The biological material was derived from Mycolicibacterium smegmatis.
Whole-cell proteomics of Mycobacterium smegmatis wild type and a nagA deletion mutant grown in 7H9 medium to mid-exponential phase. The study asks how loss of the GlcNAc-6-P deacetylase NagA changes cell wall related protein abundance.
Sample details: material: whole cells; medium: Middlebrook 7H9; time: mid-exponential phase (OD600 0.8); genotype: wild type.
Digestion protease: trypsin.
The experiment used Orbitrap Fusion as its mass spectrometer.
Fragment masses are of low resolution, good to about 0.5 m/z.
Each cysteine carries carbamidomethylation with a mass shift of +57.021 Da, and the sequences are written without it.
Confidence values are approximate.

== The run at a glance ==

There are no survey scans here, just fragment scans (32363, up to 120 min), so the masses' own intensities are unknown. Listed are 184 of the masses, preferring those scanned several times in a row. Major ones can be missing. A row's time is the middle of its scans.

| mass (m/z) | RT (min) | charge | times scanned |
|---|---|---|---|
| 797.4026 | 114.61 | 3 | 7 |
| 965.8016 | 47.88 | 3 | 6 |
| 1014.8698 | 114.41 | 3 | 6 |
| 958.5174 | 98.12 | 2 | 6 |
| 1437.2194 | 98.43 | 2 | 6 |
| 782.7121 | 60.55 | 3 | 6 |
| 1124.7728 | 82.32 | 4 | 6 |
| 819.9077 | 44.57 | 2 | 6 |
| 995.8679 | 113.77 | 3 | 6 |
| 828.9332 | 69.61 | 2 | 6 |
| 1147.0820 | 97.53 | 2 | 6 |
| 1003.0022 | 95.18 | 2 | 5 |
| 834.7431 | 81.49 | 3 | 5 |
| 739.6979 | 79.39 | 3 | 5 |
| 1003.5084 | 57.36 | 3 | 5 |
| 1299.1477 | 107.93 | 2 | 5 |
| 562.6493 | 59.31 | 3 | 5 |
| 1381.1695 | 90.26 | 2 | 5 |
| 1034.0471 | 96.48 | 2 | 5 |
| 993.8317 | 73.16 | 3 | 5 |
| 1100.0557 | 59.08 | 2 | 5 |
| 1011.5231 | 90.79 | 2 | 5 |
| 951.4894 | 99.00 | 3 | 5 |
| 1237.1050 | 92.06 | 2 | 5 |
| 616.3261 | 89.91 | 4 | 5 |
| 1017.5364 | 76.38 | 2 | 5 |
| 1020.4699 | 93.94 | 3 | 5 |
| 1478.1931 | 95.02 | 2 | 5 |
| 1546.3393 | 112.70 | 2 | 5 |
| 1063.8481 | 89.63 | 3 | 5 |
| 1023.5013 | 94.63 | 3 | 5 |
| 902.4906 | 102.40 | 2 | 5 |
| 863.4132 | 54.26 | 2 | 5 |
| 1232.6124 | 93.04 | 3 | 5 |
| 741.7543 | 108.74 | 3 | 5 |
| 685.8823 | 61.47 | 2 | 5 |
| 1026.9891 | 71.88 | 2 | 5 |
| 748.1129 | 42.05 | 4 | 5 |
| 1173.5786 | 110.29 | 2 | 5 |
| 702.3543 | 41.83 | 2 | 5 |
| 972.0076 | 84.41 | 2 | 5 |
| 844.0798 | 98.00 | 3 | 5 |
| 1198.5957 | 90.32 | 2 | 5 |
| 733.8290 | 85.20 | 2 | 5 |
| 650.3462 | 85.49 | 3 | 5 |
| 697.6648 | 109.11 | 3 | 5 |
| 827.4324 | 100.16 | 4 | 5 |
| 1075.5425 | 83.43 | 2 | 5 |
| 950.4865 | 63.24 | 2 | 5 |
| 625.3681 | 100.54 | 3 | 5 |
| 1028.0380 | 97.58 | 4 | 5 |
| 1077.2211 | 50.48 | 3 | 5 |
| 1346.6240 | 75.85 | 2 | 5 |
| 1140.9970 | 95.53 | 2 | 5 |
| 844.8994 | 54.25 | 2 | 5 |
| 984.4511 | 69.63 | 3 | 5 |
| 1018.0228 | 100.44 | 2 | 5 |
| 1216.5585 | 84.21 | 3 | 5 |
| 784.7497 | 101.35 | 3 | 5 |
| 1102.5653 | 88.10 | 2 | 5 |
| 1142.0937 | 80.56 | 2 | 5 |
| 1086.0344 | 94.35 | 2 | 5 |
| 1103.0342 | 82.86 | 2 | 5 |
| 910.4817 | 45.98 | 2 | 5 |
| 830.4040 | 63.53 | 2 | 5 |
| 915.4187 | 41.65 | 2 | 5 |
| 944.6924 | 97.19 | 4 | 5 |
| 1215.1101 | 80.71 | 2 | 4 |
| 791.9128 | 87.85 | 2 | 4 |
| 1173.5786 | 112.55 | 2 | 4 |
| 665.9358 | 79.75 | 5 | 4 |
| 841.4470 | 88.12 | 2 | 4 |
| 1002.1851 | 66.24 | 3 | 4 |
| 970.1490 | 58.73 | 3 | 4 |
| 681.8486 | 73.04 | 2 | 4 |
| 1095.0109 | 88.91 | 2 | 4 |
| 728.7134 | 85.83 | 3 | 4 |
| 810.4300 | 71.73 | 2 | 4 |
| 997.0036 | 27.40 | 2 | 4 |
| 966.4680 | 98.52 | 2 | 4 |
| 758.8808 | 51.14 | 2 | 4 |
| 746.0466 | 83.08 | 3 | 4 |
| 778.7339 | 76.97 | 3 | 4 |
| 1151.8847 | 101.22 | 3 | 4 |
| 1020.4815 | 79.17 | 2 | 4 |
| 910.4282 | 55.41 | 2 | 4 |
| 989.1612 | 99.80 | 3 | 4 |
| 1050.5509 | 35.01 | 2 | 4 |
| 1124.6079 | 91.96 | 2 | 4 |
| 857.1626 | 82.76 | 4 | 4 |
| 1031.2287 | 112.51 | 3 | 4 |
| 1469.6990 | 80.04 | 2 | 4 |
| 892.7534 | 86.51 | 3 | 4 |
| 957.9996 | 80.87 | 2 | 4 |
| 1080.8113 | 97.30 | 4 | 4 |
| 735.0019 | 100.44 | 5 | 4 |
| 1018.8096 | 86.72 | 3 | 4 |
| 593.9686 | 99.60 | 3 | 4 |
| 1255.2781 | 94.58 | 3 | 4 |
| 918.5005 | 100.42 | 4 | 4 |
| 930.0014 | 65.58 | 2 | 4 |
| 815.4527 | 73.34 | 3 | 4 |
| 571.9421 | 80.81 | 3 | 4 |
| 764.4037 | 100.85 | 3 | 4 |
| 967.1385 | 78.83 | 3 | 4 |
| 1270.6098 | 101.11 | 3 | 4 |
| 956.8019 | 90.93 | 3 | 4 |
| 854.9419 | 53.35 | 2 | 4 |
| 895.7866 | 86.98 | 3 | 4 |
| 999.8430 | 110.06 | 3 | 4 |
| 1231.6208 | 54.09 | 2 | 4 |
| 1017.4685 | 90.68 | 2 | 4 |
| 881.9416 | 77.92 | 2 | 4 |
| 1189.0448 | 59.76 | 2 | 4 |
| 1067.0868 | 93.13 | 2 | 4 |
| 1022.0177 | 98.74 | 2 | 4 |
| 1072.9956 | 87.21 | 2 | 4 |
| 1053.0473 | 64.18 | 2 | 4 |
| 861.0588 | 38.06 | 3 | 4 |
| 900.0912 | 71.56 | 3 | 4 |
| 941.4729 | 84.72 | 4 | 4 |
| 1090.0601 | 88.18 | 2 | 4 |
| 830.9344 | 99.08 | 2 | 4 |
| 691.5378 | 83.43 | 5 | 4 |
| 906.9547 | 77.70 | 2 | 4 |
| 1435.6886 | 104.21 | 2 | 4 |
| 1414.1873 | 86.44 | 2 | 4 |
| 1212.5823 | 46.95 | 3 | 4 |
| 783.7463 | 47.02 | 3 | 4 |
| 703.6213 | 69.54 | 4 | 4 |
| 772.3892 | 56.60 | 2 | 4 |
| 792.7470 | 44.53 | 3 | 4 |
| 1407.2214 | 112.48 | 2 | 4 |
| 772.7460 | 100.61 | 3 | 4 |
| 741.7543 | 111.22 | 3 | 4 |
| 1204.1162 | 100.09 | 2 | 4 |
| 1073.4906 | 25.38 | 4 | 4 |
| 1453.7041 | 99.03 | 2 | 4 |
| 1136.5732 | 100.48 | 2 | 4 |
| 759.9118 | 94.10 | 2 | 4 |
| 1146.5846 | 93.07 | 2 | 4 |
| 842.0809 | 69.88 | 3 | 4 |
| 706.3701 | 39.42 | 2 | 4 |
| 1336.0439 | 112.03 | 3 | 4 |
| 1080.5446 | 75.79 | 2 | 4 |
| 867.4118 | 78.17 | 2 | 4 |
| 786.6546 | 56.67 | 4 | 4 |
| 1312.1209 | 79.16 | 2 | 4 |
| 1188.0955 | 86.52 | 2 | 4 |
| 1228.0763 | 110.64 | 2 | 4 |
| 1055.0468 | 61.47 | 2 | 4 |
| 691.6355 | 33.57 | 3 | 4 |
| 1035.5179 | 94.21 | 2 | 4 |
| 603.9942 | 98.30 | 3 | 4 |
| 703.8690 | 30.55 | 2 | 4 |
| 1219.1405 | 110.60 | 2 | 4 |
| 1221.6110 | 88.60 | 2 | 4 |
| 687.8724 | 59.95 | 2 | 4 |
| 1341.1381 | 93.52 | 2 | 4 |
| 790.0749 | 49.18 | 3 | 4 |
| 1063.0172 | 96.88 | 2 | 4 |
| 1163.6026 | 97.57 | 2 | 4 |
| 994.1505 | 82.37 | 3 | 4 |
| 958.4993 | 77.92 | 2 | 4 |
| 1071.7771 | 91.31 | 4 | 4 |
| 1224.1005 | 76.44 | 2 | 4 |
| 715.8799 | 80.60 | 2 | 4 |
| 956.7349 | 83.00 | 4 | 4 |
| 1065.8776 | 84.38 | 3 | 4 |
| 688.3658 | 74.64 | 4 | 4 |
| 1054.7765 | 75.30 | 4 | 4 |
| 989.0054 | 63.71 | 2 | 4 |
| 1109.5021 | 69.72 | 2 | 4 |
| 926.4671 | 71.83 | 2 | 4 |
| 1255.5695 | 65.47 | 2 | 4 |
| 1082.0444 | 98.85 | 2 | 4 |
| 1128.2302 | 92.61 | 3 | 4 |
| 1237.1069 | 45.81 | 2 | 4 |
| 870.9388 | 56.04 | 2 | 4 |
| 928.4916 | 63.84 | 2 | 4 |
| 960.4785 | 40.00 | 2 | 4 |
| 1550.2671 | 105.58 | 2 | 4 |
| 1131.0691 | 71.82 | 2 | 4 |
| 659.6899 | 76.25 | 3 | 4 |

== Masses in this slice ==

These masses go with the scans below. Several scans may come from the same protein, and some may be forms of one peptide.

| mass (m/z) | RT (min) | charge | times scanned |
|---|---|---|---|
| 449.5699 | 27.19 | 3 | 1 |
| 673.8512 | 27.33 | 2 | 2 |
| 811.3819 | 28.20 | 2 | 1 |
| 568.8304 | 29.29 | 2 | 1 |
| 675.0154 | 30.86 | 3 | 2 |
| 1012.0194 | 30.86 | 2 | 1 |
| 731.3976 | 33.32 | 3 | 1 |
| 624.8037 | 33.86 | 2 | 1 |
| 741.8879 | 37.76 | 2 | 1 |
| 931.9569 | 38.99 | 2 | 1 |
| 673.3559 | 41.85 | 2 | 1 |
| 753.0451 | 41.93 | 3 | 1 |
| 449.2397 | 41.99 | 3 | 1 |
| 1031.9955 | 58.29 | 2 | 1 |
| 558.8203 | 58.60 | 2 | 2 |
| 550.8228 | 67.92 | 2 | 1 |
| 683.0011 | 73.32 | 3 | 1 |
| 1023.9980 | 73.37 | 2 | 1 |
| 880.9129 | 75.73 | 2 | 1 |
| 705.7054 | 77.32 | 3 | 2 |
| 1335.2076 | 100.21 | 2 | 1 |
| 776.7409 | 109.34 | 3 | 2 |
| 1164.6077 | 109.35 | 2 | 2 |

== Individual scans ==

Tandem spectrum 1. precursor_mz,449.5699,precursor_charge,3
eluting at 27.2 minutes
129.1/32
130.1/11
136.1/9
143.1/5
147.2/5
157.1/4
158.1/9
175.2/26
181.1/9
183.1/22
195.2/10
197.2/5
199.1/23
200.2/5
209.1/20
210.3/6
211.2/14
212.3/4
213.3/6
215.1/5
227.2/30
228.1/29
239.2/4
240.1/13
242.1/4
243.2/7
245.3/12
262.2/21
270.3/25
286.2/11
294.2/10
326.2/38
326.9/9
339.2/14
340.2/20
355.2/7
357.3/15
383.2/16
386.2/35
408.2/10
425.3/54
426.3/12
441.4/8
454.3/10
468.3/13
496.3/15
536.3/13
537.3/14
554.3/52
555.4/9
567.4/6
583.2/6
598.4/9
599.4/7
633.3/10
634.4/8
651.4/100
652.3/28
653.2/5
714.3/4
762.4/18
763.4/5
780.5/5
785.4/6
Annotation: {"y1 +R": 175.2, "y2 +S": 262.2, "y3 +Y": 425.3, "y3(2+)": 213.3, "y4 +E": 554.3, "y5 +P": 651.4, "y5(2+)": 326.2, "y6 +E": 780.5, "b3 +VKE": 357.3, "b4 +P": 454.3, "b5 +I": 567.4, "y1-H2O": 157.1, "y1-NH3": 158.1, "y3-NH3": 408.2, "y4-H2O": 536.3, "y4-NH3": 537.3, "y5-H2O": 633.3, "b2-NH3": 211.2, "b3-H2O": 339.2, "imm. Y": 136.1, "y3 isotope": 426.3, "y4 isotope": 555.4, "y5 isotope": 652.3}
Potential peptides:
1) VKEPIEPEYSR: 0.99
From: Alanine dehydrogenase (ald, A0QVQ8)

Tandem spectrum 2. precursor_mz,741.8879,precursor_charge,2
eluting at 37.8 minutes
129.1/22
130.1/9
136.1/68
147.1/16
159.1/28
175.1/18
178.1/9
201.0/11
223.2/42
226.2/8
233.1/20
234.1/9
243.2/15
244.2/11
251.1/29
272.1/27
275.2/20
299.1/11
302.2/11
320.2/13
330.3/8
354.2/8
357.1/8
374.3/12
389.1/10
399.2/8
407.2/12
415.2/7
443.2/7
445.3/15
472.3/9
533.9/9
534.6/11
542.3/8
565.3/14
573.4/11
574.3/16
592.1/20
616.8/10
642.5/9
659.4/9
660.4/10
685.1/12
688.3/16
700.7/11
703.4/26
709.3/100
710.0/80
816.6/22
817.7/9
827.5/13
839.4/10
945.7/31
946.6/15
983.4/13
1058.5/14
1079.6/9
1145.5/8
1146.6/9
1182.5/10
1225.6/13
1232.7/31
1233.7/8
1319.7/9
Annotation: {"y1 +K": 147.1, "y2 +K": 275.2, "y3 +V": 374.3, "y4 +A": 445.3, "y5 +E": 574.3, "y6 +E": 703.4, "y7 +L": 816.6, "y8 +E": 945.7, "y9 +L": 1058.5, "y10 +S": 1145.5, "y10(2+)": 573.4, "y11 +S": 1232.7, "y11(2+)": 616.8, "y12 +S": 1319.7, "b2 +YS": 251.1, "y1-H2O": 129.1, "b2-H2O": 233.1, "b3-H2O": 320.2, "b4-H2O": 407.2, "a2": 223.2, "y7 isotope": 817.7, "y8 isotope": 946.6, "y11 isotope": 1233.7}
Potential peptides:
1) YSSSLELEEAVKK: 0.99
From: Alanine dehydrogenase (ald, A0QVQ8)

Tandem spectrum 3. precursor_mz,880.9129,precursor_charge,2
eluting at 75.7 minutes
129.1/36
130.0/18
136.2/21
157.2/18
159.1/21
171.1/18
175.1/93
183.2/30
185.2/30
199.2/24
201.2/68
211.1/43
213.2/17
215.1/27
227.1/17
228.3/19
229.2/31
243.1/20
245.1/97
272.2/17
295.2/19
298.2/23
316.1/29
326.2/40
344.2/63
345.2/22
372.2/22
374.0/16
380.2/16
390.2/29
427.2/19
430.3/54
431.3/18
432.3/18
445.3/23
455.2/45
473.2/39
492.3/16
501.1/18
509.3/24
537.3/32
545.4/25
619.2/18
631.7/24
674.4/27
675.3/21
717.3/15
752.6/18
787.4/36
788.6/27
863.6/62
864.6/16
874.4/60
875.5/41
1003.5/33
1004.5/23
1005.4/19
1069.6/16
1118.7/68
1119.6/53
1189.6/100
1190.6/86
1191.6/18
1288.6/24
Annotation: {"y1 +R": 175.1, "y4 +LAA": 430.3, "y5 +D": 545.4, "y6 +E": 674.4, "y7 +L": 787.4, "y8 +S": 874.4, "y9 +E": 1003.5, "y10 +D": 1118.7, "y11 +A": 1189.6, "y12 +V": 1288.6, "b2 +EV": 229.2, "b3 +D": 344.2, "b4 +E": 473.2, "y1-H2O": 157.2, "b2-H2O": 211.1, "b3-H2O": 326.2, "b4-H2O": 455.2, "b10-H2O": 1069.6, "a2": 201.2, "a3": 316.1, "a4": 445.3, "y4 isotope": 431.3, "y8 isotope": 875.5, "y9 isotope": 1004.5, "y10 isotope": 1119.6, "y11 isotope": 1190.6}
Potential peptides:
1) EVDEVADESLEDLAAR: 0.99
From: dUTPase (MSMEI_5183, I7G7C4)

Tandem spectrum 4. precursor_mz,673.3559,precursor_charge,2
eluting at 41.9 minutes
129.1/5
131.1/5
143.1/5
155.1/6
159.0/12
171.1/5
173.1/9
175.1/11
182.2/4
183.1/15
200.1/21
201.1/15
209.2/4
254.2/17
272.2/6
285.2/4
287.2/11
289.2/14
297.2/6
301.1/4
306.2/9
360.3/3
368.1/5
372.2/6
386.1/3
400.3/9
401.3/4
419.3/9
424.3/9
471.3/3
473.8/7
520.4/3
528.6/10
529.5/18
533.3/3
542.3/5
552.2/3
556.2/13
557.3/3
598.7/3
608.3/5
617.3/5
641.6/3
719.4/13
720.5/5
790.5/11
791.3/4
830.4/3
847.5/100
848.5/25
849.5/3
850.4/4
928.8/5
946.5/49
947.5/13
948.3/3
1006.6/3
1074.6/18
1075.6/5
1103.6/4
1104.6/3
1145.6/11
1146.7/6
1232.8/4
Annotation: {"y1 +R": 175.1, "y2 +M": 306.2, "y3 +L": 419.3, "y5 +YH": 719.4, "y7 +GA": 847.5, "y7(2+)": 424.3, "y8 +V": 946.5, "y8(2+)": 473.8, "y9 +Q": 1074.6, "y10 +A": 1145.6, "y11 +S": 1232.8, "b2 +LS": 201.1, "b3 +A": 272.2, "b4 +Q": 400.3, "y2-NH3": 289.2, "y7-NH3": 830.4, "b2-H2O": 183.1, "b3-H2O": 254.2, "a2": 173.1, "a4": 372.2, "a5": 471.3, "y4 or b6": 556.2, "y6 or b8": 790.5, "y5 isotope": 720.5, "y7 isotope": 848.5, "y8 isotope": 947.5, "y9 isotope": 1075.6, "y10 isotope": 1146.7}
Potential peptides:
1) LSAQVGAYHLMR: 0.99
From: Alanine dehydrogenase (ald, A0QVQ8)

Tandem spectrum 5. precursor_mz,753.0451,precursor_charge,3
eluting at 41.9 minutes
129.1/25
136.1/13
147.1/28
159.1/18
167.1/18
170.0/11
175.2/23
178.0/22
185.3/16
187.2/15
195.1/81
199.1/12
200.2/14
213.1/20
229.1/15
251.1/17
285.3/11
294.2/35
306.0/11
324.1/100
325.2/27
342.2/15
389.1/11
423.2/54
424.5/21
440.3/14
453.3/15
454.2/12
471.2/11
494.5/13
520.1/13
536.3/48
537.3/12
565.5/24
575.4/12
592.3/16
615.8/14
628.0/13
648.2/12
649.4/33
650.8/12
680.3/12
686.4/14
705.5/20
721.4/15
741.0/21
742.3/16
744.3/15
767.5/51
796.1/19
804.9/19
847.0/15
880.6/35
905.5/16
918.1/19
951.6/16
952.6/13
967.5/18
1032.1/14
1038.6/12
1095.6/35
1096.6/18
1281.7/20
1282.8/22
Annotation: {"y1 +K": 147.1, "y2 +F": 294.2, "y5 +DRD": 680.3, "y6 +S": 767.5, "y7 +I": 880.6, "y8 +A": 951.6, "y9 +S": 1038.6, "y10 +G": 1095.6, "y12 +GE": 1281.7, "y14(2+) +GA": 705.5, "y15(2+) +A": 741.0, "y15(3+)": 494.5, "y16(2+) +Q": 804.9, "y18(2+) +II": 918.1, "y19(2+) +V": 967.5, "y20(2+) +E": 1032.1, "b2 +GH": 195.1, "b3 +E": 324.1, "b4 +V": 423.2, "b5 +I": 536.3, "b6 +I": 649.4, "b9 +QAG": 905.5, "b9(2+)": 453.3, "b18(2+)": 847.0, "y16-H2O(2+)": 796.1, "a2": 167.1, "b5 isotope": 537.3, "y10 isotope": 1096.6}
Potential peptides:
1) GHEVIIQAGAGEGSAISDRDFK: 0.99
From: Alanine dehydrogenase (ald, A0QVQ8)

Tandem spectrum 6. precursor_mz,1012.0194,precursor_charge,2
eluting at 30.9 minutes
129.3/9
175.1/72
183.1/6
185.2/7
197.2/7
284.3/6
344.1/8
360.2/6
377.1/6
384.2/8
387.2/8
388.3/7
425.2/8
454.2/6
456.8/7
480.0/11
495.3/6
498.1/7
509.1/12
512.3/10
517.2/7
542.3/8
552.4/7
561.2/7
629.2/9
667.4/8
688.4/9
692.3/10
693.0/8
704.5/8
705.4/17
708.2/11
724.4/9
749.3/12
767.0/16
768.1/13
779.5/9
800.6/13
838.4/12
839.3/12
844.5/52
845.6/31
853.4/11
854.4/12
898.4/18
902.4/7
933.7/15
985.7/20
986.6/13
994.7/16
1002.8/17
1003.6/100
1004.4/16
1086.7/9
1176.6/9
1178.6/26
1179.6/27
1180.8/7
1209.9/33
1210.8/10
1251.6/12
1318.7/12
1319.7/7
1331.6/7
Annotation: {"y1 +R": 175.1, "y3 +SD": 377.1, "y7": 705.4, "y14": 1331.6, "b6": 692.3, "b13": 1318.7, "y3-NH3": 360.2, "b2-NH3": 197.2, "a1": 129.3, "y7-NH3 or b14(2+)": 688.4, "precursor-H2O(2+)": 1002.8, "b13 isotope": 1319.7}
Potential peptides:
1) RGHEVIIQAGAGEGSAISDR: 0.99
From: Alanine dehydrogenase (ald, A0QVQ8)

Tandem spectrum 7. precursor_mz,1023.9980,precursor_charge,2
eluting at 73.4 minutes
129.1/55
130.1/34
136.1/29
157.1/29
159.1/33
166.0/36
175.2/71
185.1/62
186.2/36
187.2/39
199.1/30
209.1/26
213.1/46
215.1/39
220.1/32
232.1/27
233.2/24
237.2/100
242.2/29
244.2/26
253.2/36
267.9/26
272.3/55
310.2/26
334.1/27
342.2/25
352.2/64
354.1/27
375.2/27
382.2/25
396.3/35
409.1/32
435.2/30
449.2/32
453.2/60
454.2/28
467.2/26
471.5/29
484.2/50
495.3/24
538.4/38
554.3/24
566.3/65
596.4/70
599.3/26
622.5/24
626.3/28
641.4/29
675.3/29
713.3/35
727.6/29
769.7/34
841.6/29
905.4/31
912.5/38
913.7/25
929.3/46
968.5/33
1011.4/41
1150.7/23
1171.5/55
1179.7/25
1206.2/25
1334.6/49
Annotation: {"y1 +R": 175.2, "y2 +P": 272.3, "y6": 596.4, "y7 +M": 727.6, "y8 +N": 841.6, "y9 +A": 912.5, "y10 +V": 1011.4, "y11 +C": 1171.5, "y12 +Y": 1334.6, "b2 +VH": 237.2, "b3 +D": 352.2, "b4 +T": 453.2, "b5 +I": 566.3, "b6 +F": 713.3, "y1-H2O": 157.1, "y3-NH3": 354.1, "b3-H2O": 334.1, "b4-H2O": 435.2, "a2": 209.1, "imm. Y": 136.1}
Potential peptides:
1) VHDTIFYCVANMPGAVPR: 0.99
From: Alanine dehydrogenase (ald, A0QVQ8)

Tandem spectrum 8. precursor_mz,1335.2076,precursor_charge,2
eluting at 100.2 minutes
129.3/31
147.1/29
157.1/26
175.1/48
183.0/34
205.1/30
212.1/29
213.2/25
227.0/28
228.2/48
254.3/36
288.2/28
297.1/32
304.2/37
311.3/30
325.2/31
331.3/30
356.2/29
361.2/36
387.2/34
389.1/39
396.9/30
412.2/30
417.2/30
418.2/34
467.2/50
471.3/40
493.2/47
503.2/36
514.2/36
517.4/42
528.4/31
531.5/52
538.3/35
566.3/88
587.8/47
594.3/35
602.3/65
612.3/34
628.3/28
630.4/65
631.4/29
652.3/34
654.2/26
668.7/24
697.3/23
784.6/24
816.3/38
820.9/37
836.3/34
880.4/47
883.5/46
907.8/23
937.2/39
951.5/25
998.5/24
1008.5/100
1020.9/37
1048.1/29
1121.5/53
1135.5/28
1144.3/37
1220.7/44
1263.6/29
Annotation: {"y1 +R": 175.1, "y5": 594.3, "y9": 880.4, "y10 +A": 951.5, "y11 +G": 1008.5, "y12 +I": 1121.5, "y13 +V": 1220.7, "b2 +GV": 157.1, "b4 +LM(ox)": 417.2, "b7 +GGV": 630.4, "b9 +PG": 784.6, "b10 +V": 883.5, "y2-H2O": 228.2, "b7-H2O": 612.3, "a2": 129.3, "b7 isotope": 631.4}
Potential peptides:
1) GVLM(ox)GGVPGVAPAEVVVIGAGTAGYNAAR: 0.90
From: Alanine dehydrogenase (ald, A0QVQ8)

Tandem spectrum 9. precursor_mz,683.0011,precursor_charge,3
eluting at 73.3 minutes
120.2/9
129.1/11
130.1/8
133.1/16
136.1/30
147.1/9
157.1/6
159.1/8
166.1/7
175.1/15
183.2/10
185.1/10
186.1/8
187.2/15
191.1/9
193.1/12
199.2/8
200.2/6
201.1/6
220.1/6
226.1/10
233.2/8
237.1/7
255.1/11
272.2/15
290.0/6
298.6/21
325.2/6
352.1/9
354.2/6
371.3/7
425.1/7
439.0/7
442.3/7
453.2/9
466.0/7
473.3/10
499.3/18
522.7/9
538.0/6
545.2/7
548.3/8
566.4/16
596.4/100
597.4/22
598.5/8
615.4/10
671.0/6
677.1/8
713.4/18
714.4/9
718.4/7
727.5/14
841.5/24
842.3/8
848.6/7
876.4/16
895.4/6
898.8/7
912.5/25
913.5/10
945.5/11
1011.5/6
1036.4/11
Same neutral mass as scan 7, at another charge and at about the same time. The peaks in common include scan 7's b6, y1, y2, y6, y7, y8, y9 and y10.
Annotation: {"y1 +R": 175.1, "y2 +P": 272.2, "y3 +V": 371.3, "y4 +A": 442.3, "y5 +G": 499.3, "y6 +P": 596.4, "y7 +M": 727.5, "y8 +N": 841.5, "y9 +A": 912.5, "y10 +V": 1011.5, "y15(2+)": 848.6, "b2 +VH": 237.1, "b3 +D": 352.1, "b4 +T": 453.2, "b5 +I": 566.4, "b6 +F": 713.4, "b7 +Y": 876.4, "b7(2+)": 439.0, "b8 +C": 1036.4, "y1-H2O": 157.1, "y2-NH3": 255.1, "y3-NH3": 354.2, "y9-NH3": 895.4, "b5-H2O": 548.3, "precursor-H2O(3+)": 677.1, "imm. F": 120.2, "imm. Y": 136.1, "y6 isotope": 597.4, "b6 isotope": 714.4, "y8 isotope": 842.3, "y9 isotope": 913.5}
Potential peptides:
1) VHDTIFYCVANMPGAVPR: 0.99
From: Alanine dehydrogenase (ald, A0QVQ8)

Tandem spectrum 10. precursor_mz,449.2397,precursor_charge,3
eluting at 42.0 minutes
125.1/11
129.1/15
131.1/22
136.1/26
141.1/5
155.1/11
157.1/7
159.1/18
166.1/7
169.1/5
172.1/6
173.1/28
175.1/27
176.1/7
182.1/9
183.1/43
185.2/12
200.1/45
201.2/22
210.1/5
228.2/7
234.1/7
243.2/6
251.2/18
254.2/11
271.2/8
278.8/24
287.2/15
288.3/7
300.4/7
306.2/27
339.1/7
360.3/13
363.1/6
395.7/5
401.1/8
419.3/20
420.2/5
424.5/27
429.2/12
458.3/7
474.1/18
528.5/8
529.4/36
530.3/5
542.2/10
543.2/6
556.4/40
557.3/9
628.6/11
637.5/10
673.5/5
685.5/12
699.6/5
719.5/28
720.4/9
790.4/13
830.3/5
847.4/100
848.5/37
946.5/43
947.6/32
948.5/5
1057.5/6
The same neutral mass as scan 4, at another charge and at about the same time. Recurring here: that scan's y1, y2, y3, y5, y7, y7(2+), y8 and y8(2+).
Annotation: {"y1 +R": 175.1, "y2 +M": 306.2, "y3 +L": 419.3, "y3(2+)": 210.1, "y5 +YH": 719.5, "y5(2+)": 360.3, "y7 +GA": 847.4, "y7(2+)": 424.5, "y8 +V": 946.5, "y8(2+)": 474.1, "y1-H2O": 157.1, "b2-H2O": 183.1, "b3-H2O": 254.2, "a2": 173.1, "b6(2+) or y4(2+)": 278.8, "y4 or b6": 556.4, "y6 or b8": 790.4, "imm. Y": 136.1, "y3 isotope": 420.2, "y5 isotope": 720.4, "y7 isotope": 848.5, "y8 isotope": 947.6}
Potential peptides:
1) LSAQVGAYHLMR: 0.99
From: Alanine dehydrogenase (ald, A0QVQ8)

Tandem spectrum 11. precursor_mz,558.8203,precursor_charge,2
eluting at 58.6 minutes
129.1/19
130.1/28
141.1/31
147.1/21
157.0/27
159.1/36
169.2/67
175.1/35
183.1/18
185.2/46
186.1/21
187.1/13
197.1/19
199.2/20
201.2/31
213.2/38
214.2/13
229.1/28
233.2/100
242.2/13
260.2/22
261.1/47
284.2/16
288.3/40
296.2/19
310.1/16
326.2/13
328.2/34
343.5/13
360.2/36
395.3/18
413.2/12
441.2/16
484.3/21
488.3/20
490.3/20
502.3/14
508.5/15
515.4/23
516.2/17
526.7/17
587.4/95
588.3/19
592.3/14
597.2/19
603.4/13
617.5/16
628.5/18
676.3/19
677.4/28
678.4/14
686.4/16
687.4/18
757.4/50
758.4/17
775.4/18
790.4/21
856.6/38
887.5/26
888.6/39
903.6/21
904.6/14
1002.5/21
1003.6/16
Annotation: {"y1 +K": 147.1, "y2 +I": 260.2, "y4 +TE": 490.3, "y5 +P": 587.4, "y7 +GI": 757.4, "y8 +V": 856.6, "b2 +M(ox)L": 261.1, "b3 +V": 360.2, "y1-H2O": 129.1, "y1-NH3": 130.1, "y2-H2O": 242.2, "a2": 233.2, "a5": 502.3, "y5 isotope": 588.3, "y7 isotope": 758.4}
Potential peptides:
1) M(ox)LVGIPTEIK: 0.99
From: Alanine dehydrogenase (ald, A0QVQ8)

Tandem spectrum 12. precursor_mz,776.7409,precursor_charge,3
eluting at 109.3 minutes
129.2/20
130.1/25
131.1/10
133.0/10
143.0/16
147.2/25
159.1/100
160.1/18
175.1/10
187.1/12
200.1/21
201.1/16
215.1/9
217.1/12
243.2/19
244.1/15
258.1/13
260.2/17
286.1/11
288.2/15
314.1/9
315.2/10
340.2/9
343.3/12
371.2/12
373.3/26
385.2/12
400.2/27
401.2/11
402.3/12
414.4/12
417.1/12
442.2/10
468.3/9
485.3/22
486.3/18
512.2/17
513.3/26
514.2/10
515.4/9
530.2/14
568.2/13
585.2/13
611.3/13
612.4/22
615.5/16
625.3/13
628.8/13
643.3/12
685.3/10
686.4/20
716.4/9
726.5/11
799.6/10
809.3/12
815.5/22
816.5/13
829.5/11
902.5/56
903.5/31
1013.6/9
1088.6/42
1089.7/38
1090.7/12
Annotation: {"y1 +K": 147.2, "y2 +L": 260.2, "y3 +L": 373.3, "y3(2+)": 187.1, "y5 +EL": 615.5, "y6 +A": 686.4, "y7 +E": 815.5, "y8 +S": 902.5, "y9 +W": 1088.6, "y12(2+) +DQV": 716.4, "b2 +AA": 143.0, "b3 +G": 200.1, "b5 +AE": 400.2, "b6 +I": 513.3, "b7 +V": 612.4, "b8 +N": 726.5, "b11 +TAD": 1013.6, "y1-NH3": 130.1, "a6": 485.3, "y2-NH3 or a4": 243.2, "imm. W": 159.1, "b6 isotope": 514.2, "y7 isotope": 816.5, "y8 isotope": 903.5}
Potential peptides:
1) AAGAEIVNTADQVWSEAELLLK: 0.99
From: Alanine dehydrogenase (ald, A0QVQ8)

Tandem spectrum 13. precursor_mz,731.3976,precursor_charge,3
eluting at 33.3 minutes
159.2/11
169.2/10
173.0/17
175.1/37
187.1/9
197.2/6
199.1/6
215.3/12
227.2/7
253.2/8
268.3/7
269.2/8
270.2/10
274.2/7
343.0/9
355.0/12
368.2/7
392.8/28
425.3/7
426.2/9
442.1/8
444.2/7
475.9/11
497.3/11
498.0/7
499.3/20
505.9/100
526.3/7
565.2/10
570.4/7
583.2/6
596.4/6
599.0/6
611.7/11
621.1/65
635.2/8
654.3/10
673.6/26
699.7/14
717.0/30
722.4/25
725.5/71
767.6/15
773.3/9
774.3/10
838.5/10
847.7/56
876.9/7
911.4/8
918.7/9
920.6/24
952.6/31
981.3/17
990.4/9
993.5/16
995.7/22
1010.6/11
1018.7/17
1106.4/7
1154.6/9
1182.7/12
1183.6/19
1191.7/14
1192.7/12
Annotation: {"y1 +R": 175.1, "y7(2+)": 392.8, "y9 +PE": 1010.6, "y9(2+)": 505.9, "y10(2+) +E": 570.4, "y11(2+) +T": 621.1, "b2 +LT": 215.3, "b6": 596.4, "b10": 952.6, "b12 +TE": 1182.7, "b20(3+)": 673.6, "y7-NH3": 767.6, "y9-NH3": 993.5, "b2-H2O": 197.2, "b3-H2O": 268.3, "a2": 187.1, "b4 or y3": 343.0, "y4 or b5": 499.3, "b17-H2O(2+) or y16-H2O(2+)": 838.5, "y16(2+) or b17(2+)": 847.7, "precursor-H2O(3+)": 725.5}
Potential peptides:
1) LTAGRPAVADTEPELATRPAR: 0.99
From: Iron-dependent peroxidase (MSMEG_6567, A0R6J2)

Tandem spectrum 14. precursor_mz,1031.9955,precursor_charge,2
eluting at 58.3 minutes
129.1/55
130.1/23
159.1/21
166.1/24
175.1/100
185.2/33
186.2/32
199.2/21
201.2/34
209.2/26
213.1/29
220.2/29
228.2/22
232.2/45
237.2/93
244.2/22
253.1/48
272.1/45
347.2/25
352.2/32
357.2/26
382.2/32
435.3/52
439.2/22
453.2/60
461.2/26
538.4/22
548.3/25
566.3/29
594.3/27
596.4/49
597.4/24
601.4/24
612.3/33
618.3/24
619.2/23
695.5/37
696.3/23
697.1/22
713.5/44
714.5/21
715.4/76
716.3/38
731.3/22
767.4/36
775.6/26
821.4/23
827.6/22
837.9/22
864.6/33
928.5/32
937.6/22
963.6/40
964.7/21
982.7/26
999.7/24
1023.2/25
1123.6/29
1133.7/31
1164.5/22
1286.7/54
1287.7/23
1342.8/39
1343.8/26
Relative to scan 9, this peptide measures about 15.99 Da heavier. Shared peaks include scan 9's b2, b3, b4, b5, b6, y1, y2 and y6. Moved by the same mass: scan 9's y9 to 928.5.
Annotation: {"y1 +R": 175.1, "y2 +P": 272.1, "y6": 596.4, "y9 +ANM(ox)": 928.5, "y11(2+) +CV": 594.3, "y17(2+)": 982.7, "b2 +VH": 237.2, "b3 +D": 352.2, "b4 +T": 453.2, "b5 +I": 566.3, "b6 +F": 713.5, "b2-NH3": 220.2, "b4-H2O": 435.3, "b5-H2O": 548.3, "a2": 209.2, "a5": 538.4, "precursor-H2O(2+)": 1023.2, "y6 isotope": 597.4, "b6 isotope": 714.5}
Potential peptides:
1) VHDTIFYCVANM(ox)PGAVPR: 0.99
From: Alanine dehydrogenase (ald, A0QVQ8)

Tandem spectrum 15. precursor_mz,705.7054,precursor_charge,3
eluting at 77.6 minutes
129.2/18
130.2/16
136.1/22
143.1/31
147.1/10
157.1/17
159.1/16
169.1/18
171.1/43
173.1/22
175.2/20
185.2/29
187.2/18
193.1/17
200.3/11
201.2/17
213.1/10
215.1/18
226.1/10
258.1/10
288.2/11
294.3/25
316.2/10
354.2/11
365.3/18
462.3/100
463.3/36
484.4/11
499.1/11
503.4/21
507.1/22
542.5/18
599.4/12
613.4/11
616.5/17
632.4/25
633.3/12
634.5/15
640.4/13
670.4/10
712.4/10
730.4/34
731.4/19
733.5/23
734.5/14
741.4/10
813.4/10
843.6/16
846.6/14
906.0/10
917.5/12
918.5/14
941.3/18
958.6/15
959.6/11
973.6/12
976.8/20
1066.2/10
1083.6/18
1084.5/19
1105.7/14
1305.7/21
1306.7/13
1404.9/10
Annotation: {"y1 +R": 175.2, "y2 +L": 288.2, "y4 +NT": 503.4, "y5 +I": 616.5, "y6 +N": 730.4, "y7 +L": 843.6, "y8 +D": 958.6, "y9 +F": 1105.7, "y11 +TV": 1305.7, "y12 +V": 1404.9, "b2 +VA": 171.1, "y1-H2O": 157.1, "y5-NH3": 599.4, "y6-H2O": 712.4, "b15-H2O(2+)": 741.4, "a2": 143.1, "y6 isotope": 731.4, "y8 isotope": 959.6, "y11 isotope": 1306.7}
Potential peptides:
1) VAAGM(ox)GAHVTVFDLNINTLR: 0.99
From: Alanine dehydrogenase (ald, A0QVQ8)

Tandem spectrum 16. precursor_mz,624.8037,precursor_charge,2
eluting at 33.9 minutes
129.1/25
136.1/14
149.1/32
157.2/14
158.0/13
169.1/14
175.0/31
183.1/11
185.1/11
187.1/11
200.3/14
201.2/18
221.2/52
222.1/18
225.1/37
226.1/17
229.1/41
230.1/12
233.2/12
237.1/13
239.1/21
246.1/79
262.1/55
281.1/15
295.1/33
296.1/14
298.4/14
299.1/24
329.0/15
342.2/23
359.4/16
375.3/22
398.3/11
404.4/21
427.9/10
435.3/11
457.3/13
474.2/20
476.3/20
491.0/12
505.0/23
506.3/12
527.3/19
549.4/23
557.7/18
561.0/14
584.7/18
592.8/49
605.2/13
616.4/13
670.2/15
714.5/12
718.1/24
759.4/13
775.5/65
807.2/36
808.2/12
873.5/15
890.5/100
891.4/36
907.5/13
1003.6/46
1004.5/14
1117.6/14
Annotation: {"y1 +R": 175.0, "y3 +SI": 375.3, "y4 +T": 476.3, "y7 +GNQ": 775.5, "y8 +D": 890.5, "y9 +L": 1003.6, "y10 +N": 1117.6, "b2 +MN": 246.1, "b4 +LD": 474.2, "y1-H2O": 157.2, "b2-NH3": 229.1, "b3-NH3": 342.2, "b4-NH3": 457.3, "y8 isotope": 891.4, "y9 isotope": 1004.5}
Potential peptides:
1) MNLDGNQTSIR: 0.99
From: Beta-lactamase (MSMEG_3040, A0QWR8)

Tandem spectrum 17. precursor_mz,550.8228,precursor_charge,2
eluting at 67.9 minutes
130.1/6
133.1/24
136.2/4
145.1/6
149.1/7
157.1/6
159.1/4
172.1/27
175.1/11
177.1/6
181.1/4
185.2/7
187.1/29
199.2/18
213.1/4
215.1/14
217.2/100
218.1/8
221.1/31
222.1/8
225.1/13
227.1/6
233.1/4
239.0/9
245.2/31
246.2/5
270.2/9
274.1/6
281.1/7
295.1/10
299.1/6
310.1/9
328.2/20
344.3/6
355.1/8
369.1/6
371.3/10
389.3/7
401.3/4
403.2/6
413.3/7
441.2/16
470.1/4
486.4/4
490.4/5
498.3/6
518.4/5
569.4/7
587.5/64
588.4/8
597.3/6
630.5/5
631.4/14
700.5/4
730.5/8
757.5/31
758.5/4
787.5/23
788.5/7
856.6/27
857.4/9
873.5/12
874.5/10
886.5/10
Compared with scan 11, this peptide measures about 15.99 Da lighter. Shared peaks include scan 11's y4, y5, y7 and y8. Shifted by that mass: that scan's b2 to 245.2, b3 to 344.3.
Annotation: {"y3 +EIK": 389.3, "y4 +T": 490.4, "y5 +P": 587.5, "y6 +I": 700.5, "y7 +G": 757.5, "y8 +V": 856.6, "b2 +ML": 245.2, "b3 +V": 344.3, "b4 +G": 401.3, "y1-NH3": 130.1, "y3-H2O": 371.3, "y5-H2O": 569.4, "b2-H2O": 227.1, "a2": 217.2, "a5": 486.4, "y5 isotope": 588.4, "y7 isotope": 758.5}
Potential peptides:
1) MLVGIPTEIK: 0.99
From: Alanine dehydrogenase (ald, A0QVQ8)

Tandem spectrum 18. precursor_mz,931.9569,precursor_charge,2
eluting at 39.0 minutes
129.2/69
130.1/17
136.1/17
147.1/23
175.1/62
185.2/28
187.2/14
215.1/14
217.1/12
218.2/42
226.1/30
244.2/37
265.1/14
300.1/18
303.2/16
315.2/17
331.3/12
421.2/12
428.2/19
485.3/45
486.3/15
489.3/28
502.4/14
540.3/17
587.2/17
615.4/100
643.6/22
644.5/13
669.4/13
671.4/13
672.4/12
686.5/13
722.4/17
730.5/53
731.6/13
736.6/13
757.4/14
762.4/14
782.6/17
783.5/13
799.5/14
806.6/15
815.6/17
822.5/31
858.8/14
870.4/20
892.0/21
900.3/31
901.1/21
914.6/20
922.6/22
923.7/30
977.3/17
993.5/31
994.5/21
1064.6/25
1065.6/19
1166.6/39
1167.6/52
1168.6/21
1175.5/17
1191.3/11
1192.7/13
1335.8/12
Annotation: {"y1 +K": 147.1, "y2 +A": 218.2, "y3 +L": 331.3, "y5 +SA": 489.3, "y8 +ASD": 762.4, "y10 +AC": 993.5, "y11 +A": 1064.6, "y12 +Q": 1192.7, "y15(2+) +KGW": 782.6, "b2 +LA": 185.2, "b3 +D": 300.1, "b4 +K": 428.2, "b5 +G": 485.3, "b6 +W": 671.4, "b7 +Q": 799.5, "b8 +A": 870.4, "y1-H2O": 129.2, "b5 isotope": 486.3, "y10 isotope": 994.5, "y11 isotope": 1065.6}
Potential peptides:
1) LADKGWQAACASDSALAK: 0.99
From: Alanine dehydrogenase (ald, A0QVQ8)

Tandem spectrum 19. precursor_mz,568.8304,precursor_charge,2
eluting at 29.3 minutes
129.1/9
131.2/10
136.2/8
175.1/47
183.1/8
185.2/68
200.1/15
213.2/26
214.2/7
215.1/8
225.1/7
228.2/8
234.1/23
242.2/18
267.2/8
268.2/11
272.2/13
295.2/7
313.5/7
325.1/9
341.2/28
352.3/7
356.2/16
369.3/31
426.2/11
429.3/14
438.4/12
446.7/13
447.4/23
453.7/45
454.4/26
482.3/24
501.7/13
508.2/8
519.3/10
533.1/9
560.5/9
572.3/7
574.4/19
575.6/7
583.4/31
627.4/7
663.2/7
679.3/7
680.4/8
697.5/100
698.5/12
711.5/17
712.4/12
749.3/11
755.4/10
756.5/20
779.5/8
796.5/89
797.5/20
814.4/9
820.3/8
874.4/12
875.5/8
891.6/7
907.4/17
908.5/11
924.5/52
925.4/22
Annotation: {"y1 +R": 175.1, "y3 +GH": 369.3, "y4 +L": 482.3, "y5 +T": 583.4, "y6 +N": 697.5, "y7 +V": 796.5, "y8 +Q": 924.5, "y9(2+) +L": 519.3, "b2 +VL": 213.2, "b3 +Q": 341.2, "y2-NH3": 295.2, "y3-NH3": 352.3, "y6-H2O": 679.3, "y6-NH3": 680.4, "y7-NH3": 779.5, "a2": 185.2, "a6": 627.4, "y6 isotope": 698.5, "y7 isotope": 797.5, "y8 isotope": 925.4}
Potential peptides:
1) VLQVNTLGHR: 0.99
From: Beta-lactamase (MSMEG_3040, A0QWR8)

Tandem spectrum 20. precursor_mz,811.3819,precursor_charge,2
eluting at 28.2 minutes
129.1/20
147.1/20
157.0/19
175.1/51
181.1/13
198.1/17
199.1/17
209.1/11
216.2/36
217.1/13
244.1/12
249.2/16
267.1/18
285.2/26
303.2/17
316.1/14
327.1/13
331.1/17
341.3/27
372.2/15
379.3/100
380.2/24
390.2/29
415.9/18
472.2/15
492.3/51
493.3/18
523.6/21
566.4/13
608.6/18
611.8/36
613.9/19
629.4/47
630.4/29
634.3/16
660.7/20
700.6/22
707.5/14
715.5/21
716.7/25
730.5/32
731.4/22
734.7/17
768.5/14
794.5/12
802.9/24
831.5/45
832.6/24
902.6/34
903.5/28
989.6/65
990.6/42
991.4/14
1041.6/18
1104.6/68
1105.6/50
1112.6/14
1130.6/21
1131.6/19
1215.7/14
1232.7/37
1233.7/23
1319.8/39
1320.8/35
Annotation: {"y3 +GFR": 379.3, "y4 +I": 492.3, "y5 +H": 629.4, "y6 +T": 730.5, "y7 +T": 831.5, "y8 +A": 902.6, "y9 +S": 989.6, "y10 +D": 1104.6, "y11 +Q": 1232.7, "y12 +S": 1319.8, "b3 +SSQ": 303.2, "b4 +S": 390.2, "b11": 1130.6, "y11-NH3": 1215.7, "b2-H2O": 157.0, "b3-H2O": 285.2, "b4-H2O": 372.2, "b11-H2O": 1112.6, "a2": 147.1, "b2 or y1": 175.1, "y13-H2O(2+) or b14-H2O(2+)": 715.5, "y3 isotope": 380.2, "y4 isotope": 493.3, "y7 isotope": 832.6, "y9 isotope": 990.6, "y10 isotope": 1105.6, "b11 isotope": 1131.6, "y11 isotope": 1233.7, "y12 isotope": 1320.8}
Potential peptides:
1) SSQSQDSATTHIGFR: 0.99
From: Sulfatase-modifying factor 1 (MSMEI_1192, I7FFM8)

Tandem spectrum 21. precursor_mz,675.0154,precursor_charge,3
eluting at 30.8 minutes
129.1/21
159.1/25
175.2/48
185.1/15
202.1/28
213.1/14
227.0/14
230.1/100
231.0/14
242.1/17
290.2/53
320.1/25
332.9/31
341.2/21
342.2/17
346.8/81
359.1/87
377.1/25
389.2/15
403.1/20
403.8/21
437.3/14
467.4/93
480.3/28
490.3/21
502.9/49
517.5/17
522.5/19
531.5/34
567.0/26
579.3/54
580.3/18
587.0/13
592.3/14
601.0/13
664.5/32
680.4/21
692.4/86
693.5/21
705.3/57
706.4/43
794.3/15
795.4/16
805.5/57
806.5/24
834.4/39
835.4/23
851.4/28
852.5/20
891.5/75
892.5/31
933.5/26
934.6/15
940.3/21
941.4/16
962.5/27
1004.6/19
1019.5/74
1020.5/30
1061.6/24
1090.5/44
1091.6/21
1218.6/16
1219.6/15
The same neutral mass as scan 6, at another charge and at about the same time. The peaks in common include that scan's b6, y1, y3 and y7.
Annotation: {"y1 +R": 175.2, "y2 +D": 290.2, "y3 +S": 377.1, "y4 +I": 490.3, "y7 +GSA": 705.3, "y8 +E": 834.4, "y9 +G": 891.5, "y10 +A": 962.5, "y11 +G": 1019.5, "y12 +A": 1090.5, "y13 +Q": 1218.6, "b4": 480.3, "b5 +V": 579.3, "b6 +I": 692.4, "b6(2+)": 346.8, "b7 +I": 805.5, "b8 +Q": 933.5, "b8(2+)": 467.4, "b9 +A": 1004.6, "b9(2+)": 502.9, "b10 +G": 1061.6, "b10(2+)": 531.5, "b11(2+) +A": 567.0, "y13-H2O(2+)": 601.0, "b10-H2O(2+)": 522.5, "a1": 129.1, "b5 isotope": 580.3, "b6 isotope": 693.5, "b7 isotope": 806.5, "y8 isotope": 835.4, "y9 isotope": 892.5, "b8 isotope": 934.6, "y11 isotope": 1020.5, "y12 isotope": 1091.6, "y13 isotope": 1219.6}
Potential peptides:
1) RGHEVIIQAGAGEGSAISDR: 0.99
From: Alanine dehydrogenase (ald, A0QVQ8)

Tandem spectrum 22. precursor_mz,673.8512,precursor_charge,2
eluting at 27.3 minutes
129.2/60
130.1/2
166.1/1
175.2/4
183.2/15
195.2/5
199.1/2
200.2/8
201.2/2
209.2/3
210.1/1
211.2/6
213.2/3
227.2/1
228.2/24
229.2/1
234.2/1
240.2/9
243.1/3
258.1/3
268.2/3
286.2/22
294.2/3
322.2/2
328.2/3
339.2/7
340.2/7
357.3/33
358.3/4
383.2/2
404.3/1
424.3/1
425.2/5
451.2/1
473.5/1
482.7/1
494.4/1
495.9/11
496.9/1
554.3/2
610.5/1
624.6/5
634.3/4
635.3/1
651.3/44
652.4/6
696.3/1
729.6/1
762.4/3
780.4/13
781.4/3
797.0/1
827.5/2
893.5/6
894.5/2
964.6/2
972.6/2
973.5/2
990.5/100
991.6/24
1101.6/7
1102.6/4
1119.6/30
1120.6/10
The same neutral mass as scan 1, in a different charge state and at about the same time. Shared peaks include that scan's b3, y1, y3, y4, y5 and y6.
Annotation: {"y1 +R": 175.2, "y3 +YS": 425.2, "y4 +E": 554.3, "y5 +P": 651.3, "y6 +E": 780.4, "y7 +I": 893.5, "y8 +P": 990.5, "y8(2+)": 495.9, "y9 +E": 1119.6, "y10(2+) +K": 624.6, "b2 +VK": 228.2, "b3 +E": 357.3, "y5-NH3": 634.3, "y6-H2O": 762.4, "y8-NH3": 973.5, "y9-H2O": 1101.6, "b2-NH3": 211.2, "b3-H2O": 339.2, "a2": 200.2, "b3 isotope": 358.3, "y5-NH3 isotope": 635.3, "y5 isotope": 652.4, "y6 isotope": 781.4, "y8 isotope": 991.6, "y9 isotope": 1120.6}
Potential peptides:
1) VKEPIEPEYSR: 0.99
From: Alanine dehydrogenase (ald, A0QVQ8)

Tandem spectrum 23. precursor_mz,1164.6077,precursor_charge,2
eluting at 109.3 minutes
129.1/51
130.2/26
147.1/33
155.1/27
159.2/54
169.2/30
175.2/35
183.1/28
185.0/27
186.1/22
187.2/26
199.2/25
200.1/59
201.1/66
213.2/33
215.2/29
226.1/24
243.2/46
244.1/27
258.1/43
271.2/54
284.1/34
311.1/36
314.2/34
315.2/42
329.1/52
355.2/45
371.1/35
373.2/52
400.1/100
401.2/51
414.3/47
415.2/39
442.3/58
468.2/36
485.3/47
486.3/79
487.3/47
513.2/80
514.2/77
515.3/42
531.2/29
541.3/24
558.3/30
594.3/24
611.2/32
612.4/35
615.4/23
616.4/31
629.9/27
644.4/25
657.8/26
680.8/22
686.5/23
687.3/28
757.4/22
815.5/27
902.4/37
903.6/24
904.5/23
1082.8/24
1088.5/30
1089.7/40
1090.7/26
Same neutral mass as scan 12, in a different charge state and at about the same time. The peaks in common include that scan's b7, y1, y3, y5, y6, y7, y8 and y9.
Annotation: {"y1 +K": 147.1, "y3 +LL": 373.2, "y4 +L": 486.3, "y5 +E": 615.4, "y6 +A": 686.5, "y7 +E": 815.5, "y8 +S": 902.4, "y9 +W": 1088.5, "b3 +AAG": 200.1, "b4 +A": 271.2, "b5 +E": 400.1, "b6 +I": 513.2, "b7 +V": 612.4, "y1-H2O": 129.1, "y3-H2O": 355.2, "b7-H2O": 594.3, "imm. W": 159.2, "y8 isotope": 903.6}
Potential peptides:
1) AAGAEIVNTADQVWSEAELLLK: 0.99
From: Alanine dehydrogenase (ald, A0QVQ8)

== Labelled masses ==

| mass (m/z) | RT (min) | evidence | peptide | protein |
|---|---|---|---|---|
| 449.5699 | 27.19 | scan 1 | VKEPIEPEYSR | ald |
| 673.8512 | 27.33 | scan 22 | VKEPIEPEYSR | ald |
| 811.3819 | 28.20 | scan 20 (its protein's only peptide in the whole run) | SSQSQDSATTHIGFR | Sulfatase-modifying factor 1 (I7FFM8) (rests on one peptide) |
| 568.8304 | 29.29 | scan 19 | VLQVNTLGHR | Beta-lactamase (A0QWR8) |
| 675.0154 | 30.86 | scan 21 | RGHEVIIQAGAGEGSAISDR | ald |
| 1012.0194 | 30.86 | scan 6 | RGHEVIIQAGAGEGSAISDR | ald |
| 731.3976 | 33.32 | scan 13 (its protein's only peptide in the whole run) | LTAGRPAVADTEPELATRPAR | Iron-dependent peroxidase (A0R6J2) (rests on one peptide) |
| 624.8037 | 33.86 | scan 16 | MNLDGNQTSIR | Beta-lactamase (A0QWR8) |
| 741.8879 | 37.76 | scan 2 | YSSSLELEEAVKK | ald |
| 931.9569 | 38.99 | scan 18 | LADKGWQAACASDSALAK | ald |
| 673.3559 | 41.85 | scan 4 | LSAQVGAYHLMR | ald |
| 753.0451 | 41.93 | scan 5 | GHEVIIQAGAGEGSAISDRDFK | ald |
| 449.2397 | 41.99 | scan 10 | LSAQVGAYHLMR | ald |
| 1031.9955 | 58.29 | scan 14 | VHDTIFYCVANM(ox)PGAVPR | ald |
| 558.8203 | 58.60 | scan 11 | M(ox)LVGIPTEIK | ald |
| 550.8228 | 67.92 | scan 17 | MLVGIPTEIK | ald |
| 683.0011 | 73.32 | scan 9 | VHDTIFYCVANMPGAVPR | ald |
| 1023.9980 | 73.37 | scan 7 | VHDTIFYCVANMPGAVPR | ald |
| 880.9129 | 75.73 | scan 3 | EVDEVADESLEDLAAR | dUTPase (I7G7C4) |
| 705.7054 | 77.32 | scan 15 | VAAGM(ox)GAHVTVFDLNINTLR | ald |
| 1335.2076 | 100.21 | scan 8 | GVLM(ox)GGVPGVAPAEVVVIGAGTAGYNAAR | ald |
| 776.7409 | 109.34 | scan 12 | AAGAEIVNTADQVWSEAELLLK | ald |
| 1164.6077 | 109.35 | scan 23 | AAGAEIVNTADQVWSEAELLLK | ald |

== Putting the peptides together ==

- Scans 1, 2, 4, 5, 6, 7, 8, 9, 10, 11, 12, 14, 15, 17, 18, 21, 22 and 23: 11 peptides of Alanine dehydrogenase (ald, A0QVQ8). These scans cover residues 1-10, 29-84, 140-151, 157-205, 219-231, 290-307 and 324-341 of its 371 residues.
- Scans 16 and 19: 2 peptides of Beta-lactamase (MSMEG_3040, A0QWR8). These scans cover residues 1-11 and 32-41 of its 400 residues.